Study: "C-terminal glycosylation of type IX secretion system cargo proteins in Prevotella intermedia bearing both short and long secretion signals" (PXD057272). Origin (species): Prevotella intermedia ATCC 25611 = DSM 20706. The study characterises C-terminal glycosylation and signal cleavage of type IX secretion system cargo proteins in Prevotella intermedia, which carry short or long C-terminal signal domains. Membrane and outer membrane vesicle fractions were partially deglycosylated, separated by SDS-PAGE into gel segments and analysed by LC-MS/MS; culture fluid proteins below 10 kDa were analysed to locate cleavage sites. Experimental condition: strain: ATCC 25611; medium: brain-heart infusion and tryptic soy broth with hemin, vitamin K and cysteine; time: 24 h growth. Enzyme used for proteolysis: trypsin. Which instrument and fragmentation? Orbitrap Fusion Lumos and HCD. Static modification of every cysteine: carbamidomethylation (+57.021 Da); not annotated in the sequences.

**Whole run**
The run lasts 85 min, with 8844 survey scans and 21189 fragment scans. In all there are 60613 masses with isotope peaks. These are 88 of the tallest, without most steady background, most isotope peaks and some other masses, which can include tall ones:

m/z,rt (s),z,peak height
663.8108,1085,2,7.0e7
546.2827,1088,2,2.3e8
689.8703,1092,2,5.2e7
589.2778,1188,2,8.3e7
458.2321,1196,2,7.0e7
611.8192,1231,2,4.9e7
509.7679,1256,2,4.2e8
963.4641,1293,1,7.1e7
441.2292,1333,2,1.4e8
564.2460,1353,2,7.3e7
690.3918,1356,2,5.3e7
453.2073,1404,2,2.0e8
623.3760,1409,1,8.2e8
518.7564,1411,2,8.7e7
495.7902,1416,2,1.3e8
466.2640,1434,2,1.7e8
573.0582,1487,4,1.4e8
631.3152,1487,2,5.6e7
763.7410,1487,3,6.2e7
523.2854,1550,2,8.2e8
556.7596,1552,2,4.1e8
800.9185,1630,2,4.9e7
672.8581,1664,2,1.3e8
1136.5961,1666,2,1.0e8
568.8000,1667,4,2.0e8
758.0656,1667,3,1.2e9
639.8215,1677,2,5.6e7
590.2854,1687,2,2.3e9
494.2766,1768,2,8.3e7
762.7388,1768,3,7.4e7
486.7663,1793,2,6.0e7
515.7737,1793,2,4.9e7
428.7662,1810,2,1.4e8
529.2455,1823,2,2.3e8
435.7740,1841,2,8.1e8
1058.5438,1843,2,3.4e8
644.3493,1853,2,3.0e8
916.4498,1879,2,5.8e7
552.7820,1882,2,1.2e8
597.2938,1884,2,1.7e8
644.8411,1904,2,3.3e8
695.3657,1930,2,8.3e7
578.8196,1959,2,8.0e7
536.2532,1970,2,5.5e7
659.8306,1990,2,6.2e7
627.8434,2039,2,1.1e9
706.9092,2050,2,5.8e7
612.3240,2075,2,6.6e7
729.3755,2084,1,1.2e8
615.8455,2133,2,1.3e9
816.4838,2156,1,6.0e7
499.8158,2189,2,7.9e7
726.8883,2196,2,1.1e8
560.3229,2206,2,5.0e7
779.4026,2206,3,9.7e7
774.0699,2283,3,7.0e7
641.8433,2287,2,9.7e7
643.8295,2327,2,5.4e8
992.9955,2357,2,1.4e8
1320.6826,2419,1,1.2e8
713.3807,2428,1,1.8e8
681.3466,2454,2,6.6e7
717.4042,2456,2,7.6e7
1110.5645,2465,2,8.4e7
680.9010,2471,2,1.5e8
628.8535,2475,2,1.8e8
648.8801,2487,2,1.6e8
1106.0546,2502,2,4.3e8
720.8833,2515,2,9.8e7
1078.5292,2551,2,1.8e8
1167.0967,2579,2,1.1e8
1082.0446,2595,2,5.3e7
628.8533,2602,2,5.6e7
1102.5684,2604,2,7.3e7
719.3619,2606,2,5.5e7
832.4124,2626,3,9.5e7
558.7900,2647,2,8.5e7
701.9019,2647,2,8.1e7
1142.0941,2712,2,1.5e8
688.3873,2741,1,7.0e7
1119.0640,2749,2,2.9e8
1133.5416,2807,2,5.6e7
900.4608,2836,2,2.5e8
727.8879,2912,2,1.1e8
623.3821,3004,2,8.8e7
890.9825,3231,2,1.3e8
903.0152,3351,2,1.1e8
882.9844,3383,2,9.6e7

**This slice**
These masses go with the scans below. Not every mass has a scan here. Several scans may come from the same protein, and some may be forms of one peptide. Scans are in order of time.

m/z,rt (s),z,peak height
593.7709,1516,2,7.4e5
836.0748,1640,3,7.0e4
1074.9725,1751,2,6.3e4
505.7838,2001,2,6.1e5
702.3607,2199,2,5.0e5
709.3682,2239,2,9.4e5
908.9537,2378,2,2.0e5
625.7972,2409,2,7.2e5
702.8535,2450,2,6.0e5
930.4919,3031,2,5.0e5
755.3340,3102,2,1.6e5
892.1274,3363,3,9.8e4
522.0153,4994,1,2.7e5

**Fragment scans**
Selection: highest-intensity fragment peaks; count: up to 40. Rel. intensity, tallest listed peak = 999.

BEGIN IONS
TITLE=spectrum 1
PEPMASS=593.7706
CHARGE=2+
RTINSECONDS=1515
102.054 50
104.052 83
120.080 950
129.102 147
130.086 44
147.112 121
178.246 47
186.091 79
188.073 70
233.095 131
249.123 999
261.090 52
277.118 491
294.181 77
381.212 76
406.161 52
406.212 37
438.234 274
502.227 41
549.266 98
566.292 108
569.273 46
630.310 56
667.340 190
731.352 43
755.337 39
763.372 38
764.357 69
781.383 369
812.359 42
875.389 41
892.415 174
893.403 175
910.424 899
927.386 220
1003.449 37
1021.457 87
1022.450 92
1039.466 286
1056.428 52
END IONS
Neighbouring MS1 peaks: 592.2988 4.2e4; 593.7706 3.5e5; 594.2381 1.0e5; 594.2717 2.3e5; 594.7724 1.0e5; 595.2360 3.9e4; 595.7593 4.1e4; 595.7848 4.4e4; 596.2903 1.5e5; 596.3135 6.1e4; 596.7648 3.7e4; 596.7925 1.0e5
Peptide candidates:
* FEENTQGSFK, secure
Protein: a variant or close relative of Leucine-rich repeat domain-containing protein (CTM53_04995, A0AAJ3RSB0)
Peak identities: y1 at 147.112; y2 at 294.181; y3 at 381.212; y4 at 438.234; y5 at 566.292; y6 at 667.340; y7 at 781.383; y8 at 910.424; y9 at 1039.466; b2 at 277.118; b3 at 406.161; y1-H2O at 129.102; y1-NH3 at 130.086; y5-NH3 at 549.266; y7-H2O at 763.372; y7-NH3 at 764.357; y8-H2O at 892.415; y8-NH3 at 893.403; y9-H2O at 1021.457; y9-NH3 at 1022.450; a2 at 249.123; imm(E) at 102.054; imm(F) at 120.080

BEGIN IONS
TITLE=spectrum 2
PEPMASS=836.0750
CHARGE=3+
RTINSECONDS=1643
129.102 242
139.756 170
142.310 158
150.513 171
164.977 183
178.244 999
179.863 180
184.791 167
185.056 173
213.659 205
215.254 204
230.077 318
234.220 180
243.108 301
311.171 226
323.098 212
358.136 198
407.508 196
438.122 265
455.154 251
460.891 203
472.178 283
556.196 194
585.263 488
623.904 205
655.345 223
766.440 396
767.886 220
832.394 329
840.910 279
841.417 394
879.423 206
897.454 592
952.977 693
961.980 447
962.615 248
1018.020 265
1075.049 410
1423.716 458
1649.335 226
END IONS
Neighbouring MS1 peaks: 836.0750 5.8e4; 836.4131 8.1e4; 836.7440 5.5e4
Peptide candidates:
* DNQNIQIEQDGQKNDYTLNKK, probable
Protein: a variant or close relative of Leucine-rich repeat domain-containing protein (CTM53_04995, A0AAJ3RSB0)
Peak identities: y6 at 766.440; y12 at 1423.716; y14 2+ at 840.910; y15 2+ at 897.454; y17 2+ at 1018.020; y18 2+ at 1075.049; b2 at 230.077; b3 at 358.136; b4 at 472.178; b5 at 585.263; y1-H2O at 129.102; y13-NH3 2+ at 767.886; y14-NH3 2+ at 832.394; y16-NH3 2+ at 952.977; b4-NH3 at 455.154; int. NQ at 243.108; y14 2+ 13C at 841.417

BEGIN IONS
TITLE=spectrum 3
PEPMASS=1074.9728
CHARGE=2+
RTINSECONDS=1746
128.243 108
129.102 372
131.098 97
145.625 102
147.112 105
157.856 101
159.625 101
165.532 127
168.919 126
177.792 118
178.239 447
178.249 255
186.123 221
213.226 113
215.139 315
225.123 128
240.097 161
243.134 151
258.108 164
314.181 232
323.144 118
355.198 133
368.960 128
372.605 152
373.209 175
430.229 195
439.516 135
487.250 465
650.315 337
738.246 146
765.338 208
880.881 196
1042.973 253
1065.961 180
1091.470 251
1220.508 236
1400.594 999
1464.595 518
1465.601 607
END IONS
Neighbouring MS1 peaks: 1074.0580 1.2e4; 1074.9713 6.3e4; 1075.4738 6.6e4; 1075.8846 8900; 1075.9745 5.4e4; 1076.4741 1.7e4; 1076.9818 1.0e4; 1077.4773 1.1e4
Peptide candidates:
* EIEQGKPM(+15.99)EYYDYGGPEK, secure
Protein: Leucine-rich repeat domain-containing protein (CTM53_04995, A0AAJ3RSB0)
Peak identities: y1 at 147.112; y3 at 373.209; y4 at 430.229; y5 at 487.250; y6 at 650.315; y7 at 765.338; y9 at 1091.470; y10 at 1220.508; y12 at 1464.595; b2 at 243.134; y1-H2O at 129.102; y3-H2O at 355.198; y12-CH4SO at 1400.594; y15-NH3 2+ at 880.881; b2-H2O at 225.123; a2 at 215.139; parent-CH4SO 2+ at 1042.973; parent-H2O 2+ at 1065.961; int. GK at 186.123; int. EQ-H2O at 240.097; int. EQ at 258.108; int. QGK at 314.181; y12 13C at 1465.601

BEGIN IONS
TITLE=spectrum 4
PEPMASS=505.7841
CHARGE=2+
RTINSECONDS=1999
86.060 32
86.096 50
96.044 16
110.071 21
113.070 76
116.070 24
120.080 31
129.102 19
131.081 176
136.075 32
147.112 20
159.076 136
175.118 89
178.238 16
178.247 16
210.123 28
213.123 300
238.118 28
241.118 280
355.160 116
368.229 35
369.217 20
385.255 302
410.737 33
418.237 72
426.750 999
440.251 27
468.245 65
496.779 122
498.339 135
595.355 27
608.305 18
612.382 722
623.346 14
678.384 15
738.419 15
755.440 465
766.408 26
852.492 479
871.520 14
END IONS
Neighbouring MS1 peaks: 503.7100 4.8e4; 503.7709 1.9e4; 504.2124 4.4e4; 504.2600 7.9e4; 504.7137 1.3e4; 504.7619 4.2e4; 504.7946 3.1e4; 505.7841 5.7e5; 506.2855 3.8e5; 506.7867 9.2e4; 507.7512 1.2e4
Peptide candidates:
* GTPE(+14.02)NLPIR, probable
Protein: Leucine-rich repeat domain-containing protein (CTM53_04995, A0AAJ3RSB0)
Peak identities: y1 at 175.118; y3 at 385.255; y4 at 498.339; y5 at 612.382; y6 at 755.440; y7 at 852.492; y7 2+ at 426.750; b2 at 159.076; y3-NH3 at 368.229; y5-NH3 at 595.355; y6-NH3 at 738.419; y6-H2O 2+ at 369.217; y7-NH3 2+ at 418.237; b3-H2O at 238.118; b6-H2O at 608.305; a2 at 131.081; parent-H2O 2+ at 496.779; int. PE(+14.02)-CO at 213.123; int. PE(+14.02) at 241.118; int. PE(+14.02)N at 355.160; int. PE(+14.02)NL at 468.245; int. PE(+14.02)NLPI at 678.384; imm(L/I) at 86.096

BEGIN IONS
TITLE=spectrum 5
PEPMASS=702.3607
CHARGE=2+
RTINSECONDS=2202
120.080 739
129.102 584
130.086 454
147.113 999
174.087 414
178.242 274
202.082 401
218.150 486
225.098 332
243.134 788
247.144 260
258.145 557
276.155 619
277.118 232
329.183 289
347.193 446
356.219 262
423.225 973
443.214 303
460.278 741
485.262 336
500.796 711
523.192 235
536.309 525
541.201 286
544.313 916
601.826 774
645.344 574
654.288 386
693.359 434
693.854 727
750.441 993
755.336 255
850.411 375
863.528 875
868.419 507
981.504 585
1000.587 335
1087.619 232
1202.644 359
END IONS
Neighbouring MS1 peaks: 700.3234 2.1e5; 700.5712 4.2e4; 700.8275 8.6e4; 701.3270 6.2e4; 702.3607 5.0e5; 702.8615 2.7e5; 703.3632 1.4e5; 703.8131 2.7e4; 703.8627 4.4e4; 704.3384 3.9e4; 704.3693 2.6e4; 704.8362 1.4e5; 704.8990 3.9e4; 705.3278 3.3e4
Peptide candidates:
* NSDSHITIIFEK, secure
Protein: Leucine-rich repeat domain-containing protein (CTM53_04995, A0AAJ3RSB0)
Peak identities: y1 at 147.113; y2 at 276.155; y3 at 423.225; y4 at 536.309; y6 at 750.441; y7 at 863.528; y8 at 1000.587; y8 2+ at 500.796; y9 at 1087.619; y9 2+ at 544.313; y10 at 1202.644; y10 2+ at 601.826; y11 2+ at 645.344; b2 at 202.082; b5 at 541.201; b6 at 654.288; b7 at 755.336; b8 at 868.419; b9 at 981.504; y1-H2O at 129.102; y1-NH3 at 130.086; y2-H2O at 258.145; b5-H2O at 523.192; b8-H2O at 850.411; a2 at 174.087; parent-H2O 2+ at 693.359; parent-NH3 2+ at 693.854; int. SH at 225.098; int. FE at 277.118; imm(F) at 120.080

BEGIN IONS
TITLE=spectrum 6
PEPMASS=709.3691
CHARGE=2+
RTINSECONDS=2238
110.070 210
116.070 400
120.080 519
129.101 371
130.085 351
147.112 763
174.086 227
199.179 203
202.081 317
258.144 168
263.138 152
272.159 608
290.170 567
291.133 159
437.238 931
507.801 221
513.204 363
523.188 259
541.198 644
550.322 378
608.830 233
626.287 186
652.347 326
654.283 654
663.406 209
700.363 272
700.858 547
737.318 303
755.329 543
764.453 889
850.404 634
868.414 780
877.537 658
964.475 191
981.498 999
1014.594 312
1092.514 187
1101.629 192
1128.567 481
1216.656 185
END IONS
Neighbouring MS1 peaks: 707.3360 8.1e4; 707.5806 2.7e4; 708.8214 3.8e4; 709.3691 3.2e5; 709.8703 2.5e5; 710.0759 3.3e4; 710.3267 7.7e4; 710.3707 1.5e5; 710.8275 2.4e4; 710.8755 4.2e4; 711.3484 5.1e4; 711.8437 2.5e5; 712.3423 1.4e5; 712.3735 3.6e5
Against scan 5, this peptide measures about 14.02 Da heavier. Recurring here: scan 5's b2, b5, b6, b7, b8, b9 and y1. Moved by the same mass: that scan's y2 to 290.170, y3 to 437.238, y4 to 550.322, y6 to 764.453, y7 to 877.537.
Peptide candidates:
* NSDSHITIIFE(+14.02)K, probable
Protein: Leucine-rich repeat domain-containing protein (CTM53_04995, A0AAJ3RSB0)
Peak identities: y1 at 147.112; y2 at 290.170; y3 at 437.238; y4 at 550.322; y5 at 663.406; y6 at 764.453; y7 at 877.537; y8 at 1014.594; y8 2+ at 507.801; y9 at 1101.629; y10 at 1216.656; y10 2+ at 608.830; y11 2+ at 652.347; b2 at 202.081; b5 at 541.198; b6 at 654.283; b7 at 755.329; b8 at 868.414; b9 at 981.498; b10 at 1128.567; y1-H2O at 129.101; y1-NH3 at 130.085; y2-H2O at 272.159; b5-H2O at 523.188; b7-H2O at 737.318; b8-H2O at 850.404; b9-NH3 at 964.475; a2 at 174.086; a5 at 513.204; a6 at 626.287; parent-H2O 2+ at 700.363; parent-NH3 2+ at 700.858; int. FE(+14.02)-CO at 263.138; int. FE(+14.02) at 291.133; imm(H) at 110.070; imm(F) at 120.080

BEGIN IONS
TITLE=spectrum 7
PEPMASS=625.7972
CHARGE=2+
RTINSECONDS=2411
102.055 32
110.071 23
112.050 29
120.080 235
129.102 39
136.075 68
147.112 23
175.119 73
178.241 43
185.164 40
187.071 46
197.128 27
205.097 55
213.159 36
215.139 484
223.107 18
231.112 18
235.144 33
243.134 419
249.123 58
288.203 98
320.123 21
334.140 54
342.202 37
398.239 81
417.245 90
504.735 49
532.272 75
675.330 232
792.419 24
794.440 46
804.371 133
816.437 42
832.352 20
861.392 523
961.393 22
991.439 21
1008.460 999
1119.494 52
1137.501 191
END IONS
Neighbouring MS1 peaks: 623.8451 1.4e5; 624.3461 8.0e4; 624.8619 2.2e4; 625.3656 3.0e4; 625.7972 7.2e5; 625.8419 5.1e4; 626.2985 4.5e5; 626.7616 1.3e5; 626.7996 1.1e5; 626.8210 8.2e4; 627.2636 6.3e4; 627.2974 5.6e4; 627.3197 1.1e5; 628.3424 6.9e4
Peptide candidates:
* IEFGEE(+14.02)DELR, probable
Protein: a variant or close relative of Leucine-rich repeat domain-containing protein (CTM53_04995, A0AAJ3RSB0)
Peak identities: y1 at 175.119; y2 at 288.203; y3 at 417.245; y4 at 532.272; y5 at 675.330; y6 at 804.371; y7 at 861.392; y8 at 1008.460; y8 2+ at 504.735; y9 at 1137.501; b2 at 243.134; y8-NH3 at 991.439; y9-H2O at 1119.494; a2 at 215.139; int. GE at 187.071; int. FG at 205.097; int. EFG at 334.140; imm(E) at 102.055; imm(F) at 120.080

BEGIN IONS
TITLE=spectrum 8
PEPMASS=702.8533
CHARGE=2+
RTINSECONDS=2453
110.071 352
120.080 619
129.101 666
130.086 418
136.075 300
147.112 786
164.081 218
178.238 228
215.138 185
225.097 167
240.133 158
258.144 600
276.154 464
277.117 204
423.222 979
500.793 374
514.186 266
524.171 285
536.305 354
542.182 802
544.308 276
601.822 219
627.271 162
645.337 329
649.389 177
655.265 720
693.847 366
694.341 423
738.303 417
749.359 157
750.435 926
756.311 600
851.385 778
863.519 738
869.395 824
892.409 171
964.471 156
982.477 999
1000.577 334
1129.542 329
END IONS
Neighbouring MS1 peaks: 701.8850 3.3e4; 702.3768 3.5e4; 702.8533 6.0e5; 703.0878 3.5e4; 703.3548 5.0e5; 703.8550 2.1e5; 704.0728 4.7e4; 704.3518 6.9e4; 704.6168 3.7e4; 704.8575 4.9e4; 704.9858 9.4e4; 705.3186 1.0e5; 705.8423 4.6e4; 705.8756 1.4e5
Against scan 5, the neutral mass is about 0.99 Da heavier. The peaks in common include scan 5's y4, y6, y7, y8, y8 2+, y9 2+, y10 2+ and y11 2+. Moved by the same mass: that scan's b5 to 542.182, b6 to 655.265, b7 to 756.311, b8 to 869.395, b9 to 982.477.
Peptide candidates:
* N(+0.98)SDSHITIIFEK, secure
Protein: Leucine-rich repeat domain-containing protein (CTM53_04995, A0AAJ3RSB0)
Peak identities: y1 at 147.112; y2 at 276.154; y3 at 423.222; y4 at 536.305; y5 at 649.389; y6 at 750.435; y7 at 863.519; y8 at 1000.577; y8 2+ at 500.793; y9 2+ at 544.308; y10 2+ at 601.822; y11 2+ at 645.337; b5 at 542.182; b6 at 655.265; b7 at 756.311; b8 at 869.395; b9 at 982.477; b10 at 1129.542; y1-H2O at 129.101; y1-NH3 at 130.086; y2-H2O at 258.144; b5-H2O at 524.171; b7-H2O at 738.303; b8-H2O at 851.385; b9-H2O at 964.471; a5 at 514.186; a6 at 627.271; parent-H2O 2+ at 693.847; parent-NH3 2+ at 694.341; int. IT at 215.138; int. SH at 225.097; int. FE at 277.117; imm(H) at 110.071; imm(F) at 120.080

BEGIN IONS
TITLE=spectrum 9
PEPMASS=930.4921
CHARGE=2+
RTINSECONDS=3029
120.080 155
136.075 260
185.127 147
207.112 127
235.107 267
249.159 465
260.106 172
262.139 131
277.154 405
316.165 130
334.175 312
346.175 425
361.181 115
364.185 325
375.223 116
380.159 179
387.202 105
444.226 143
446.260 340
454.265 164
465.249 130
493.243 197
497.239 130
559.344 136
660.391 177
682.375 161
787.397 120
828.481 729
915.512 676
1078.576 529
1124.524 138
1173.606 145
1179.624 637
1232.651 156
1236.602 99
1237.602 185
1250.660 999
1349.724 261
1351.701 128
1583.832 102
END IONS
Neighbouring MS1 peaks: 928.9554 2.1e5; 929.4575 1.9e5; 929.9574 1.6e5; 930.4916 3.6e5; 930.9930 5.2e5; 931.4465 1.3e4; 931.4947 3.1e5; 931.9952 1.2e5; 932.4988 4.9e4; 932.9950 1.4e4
Peptide candidates:
* LYSFVATYSPATLALDK, secure
Protein: Uncharacterized protein (CTM58_12535, A0A2M8TRF0)
Peak identities: y2 at 262.139; y3 at 375.223; y4 at 446.260; y5 at 559.344; y6 at 660.391; y8 at 828.481; y9 at 915.512; y10 at 1078.576; y11 at 1179.624; y12 at 1250.660; y13 at 1349.724; y15 at 1583.832; b2 at 277.154; b3 at 364.185; y12-H2O at 1232.651; b3-H2O at 346.175; b4-H2O at 493.243; a2 at 249.159; int. LA at 185.127; int. SF-CO at 207.112; int. SF at 235.107; int. SFV-H2O at 316.165; int. SFV at 334.175; int. PATLA at 454.265; int. YSFV at 497.239; imm(F) at 120.080; imm(Y) at 136.075

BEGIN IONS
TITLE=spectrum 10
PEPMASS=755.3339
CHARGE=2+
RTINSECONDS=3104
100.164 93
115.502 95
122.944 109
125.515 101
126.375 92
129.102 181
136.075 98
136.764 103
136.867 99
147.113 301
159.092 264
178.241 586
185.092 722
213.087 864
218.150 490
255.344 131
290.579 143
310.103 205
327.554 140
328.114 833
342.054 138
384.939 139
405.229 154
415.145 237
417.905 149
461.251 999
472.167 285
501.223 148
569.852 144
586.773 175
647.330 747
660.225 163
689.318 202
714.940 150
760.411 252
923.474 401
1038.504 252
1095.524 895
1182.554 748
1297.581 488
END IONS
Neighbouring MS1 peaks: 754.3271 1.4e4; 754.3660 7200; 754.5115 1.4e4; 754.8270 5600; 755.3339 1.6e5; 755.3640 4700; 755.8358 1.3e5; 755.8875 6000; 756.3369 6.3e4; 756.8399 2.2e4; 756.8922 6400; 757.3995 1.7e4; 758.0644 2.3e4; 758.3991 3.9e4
Peptide candidates:
* DPDSGDYLWGWAK, secure
Protein: Leucine-rich repeat domain-containing protein (CTM53_04995, A0AAJ3RSB0)
Peak identities: y1 at 147.113; y2 at 218.150; y4 at 461.251; y5 at 647.330; y6 at 760.411; y7 at 923.474; y8 at 1038.504; y9 at 1095.524; y10 at 1182.554; y11 at 1297.581; b2 at 213.087; b3 at 328.114; b4 at 415.145; b5 at 472.167; y1-H2O at 129.102; b3-H2O at 310.103; a2 at 185.092; int. WGWA at 501.223; imm(Y) at 136.075; imm(W) at 159.092

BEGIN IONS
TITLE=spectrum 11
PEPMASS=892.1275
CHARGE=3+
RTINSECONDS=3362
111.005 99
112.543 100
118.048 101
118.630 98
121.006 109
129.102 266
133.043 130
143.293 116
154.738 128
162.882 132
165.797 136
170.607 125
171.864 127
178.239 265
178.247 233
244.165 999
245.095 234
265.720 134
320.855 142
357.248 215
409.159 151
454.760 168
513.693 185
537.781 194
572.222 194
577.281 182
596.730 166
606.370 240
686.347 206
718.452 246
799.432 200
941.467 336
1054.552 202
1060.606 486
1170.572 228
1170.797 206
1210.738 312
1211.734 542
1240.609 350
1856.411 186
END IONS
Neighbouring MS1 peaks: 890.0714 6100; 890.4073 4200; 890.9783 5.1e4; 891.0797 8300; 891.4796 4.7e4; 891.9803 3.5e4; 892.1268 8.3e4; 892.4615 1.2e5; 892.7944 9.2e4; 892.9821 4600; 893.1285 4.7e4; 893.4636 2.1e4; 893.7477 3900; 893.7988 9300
Peptide candidates:
* KLDLDNNQLDACTINDILFTIPK, probable
Protein: Leucine-rich repeat domain-containing protein (CTM53_04995, A0AAJ3RSB0)
Peak identities: y2 at 244.165; y3 at 357.248; y6 at 718.452; y9 at 1060.606; b8 at 941.467; b9 at 1054.552; b11 at 1240.609; y1-H2O at 129.102; imm(C(cam)) at 133.043

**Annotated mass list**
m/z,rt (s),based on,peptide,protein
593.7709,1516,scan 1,FEENTQGSFK,a variant or close relative of Leucine-rich repeat domain-containing protein (A0AAJ3RSB0)
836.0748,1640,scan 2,DNQNIQIEQDGQKNDYTLNKK,a variant or close relative of Leucine-rich repeat domain-containing protein (A0AAJ3RSB0)
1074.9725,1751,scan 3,EIEQGKPM(+15.99)EYYDYGGPEK,Leucine-rich repeat domain-containing protein (A0AAJ3RSB0)
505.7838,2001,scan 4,GTPE(+14.02)NLPIR,Leucine-rich repeat domain-containing protein (A0AAJ3RSB0)
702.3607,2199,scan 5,NSDSHITIIFEK,Leucine-rich repeat domain-containing protein (A0AAJ3RSB0)
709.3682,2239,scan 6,NSDSHITIIFE(+14.02)K,Leucine-rich repeat domain-containing protein (A0AAJ3RSB0)
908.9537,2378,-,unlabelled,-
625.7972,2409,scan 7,IEFGEE(+14.02)DELR,a variant or close relative of Leucine-rich repeat domain-containing protein (A0AAJ3RSB0)
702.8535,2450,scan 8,N(+0.98)SDSHITIIFEK,Leucine-rich repeat domain-containing protein (A0AAJ3RSB0)
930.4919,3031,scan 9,LYSFVATYSPATLALDK,Uncharacterized protein (A0A2M8TRF0)
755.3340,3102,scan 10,DPDSGDYLWGWAK,Leucine-rich repeat domain-containing protein (A0AAJ3RSB0)
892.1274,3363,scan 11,KLDLDNNQLDACTINDILFTIPK,Leucine-rich repeat domain-containing protein (A0AAJ3RSB0)
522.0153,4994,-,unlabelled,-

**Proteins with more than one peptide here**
- Scans 1, 2, 3, 4, 5, 6, 7, 8, 10 and 11: 8 peptides of Leucine-rich repeat domain-containing protein (CTM53_04995, A0AAJ3RSB0) or of its close relatives.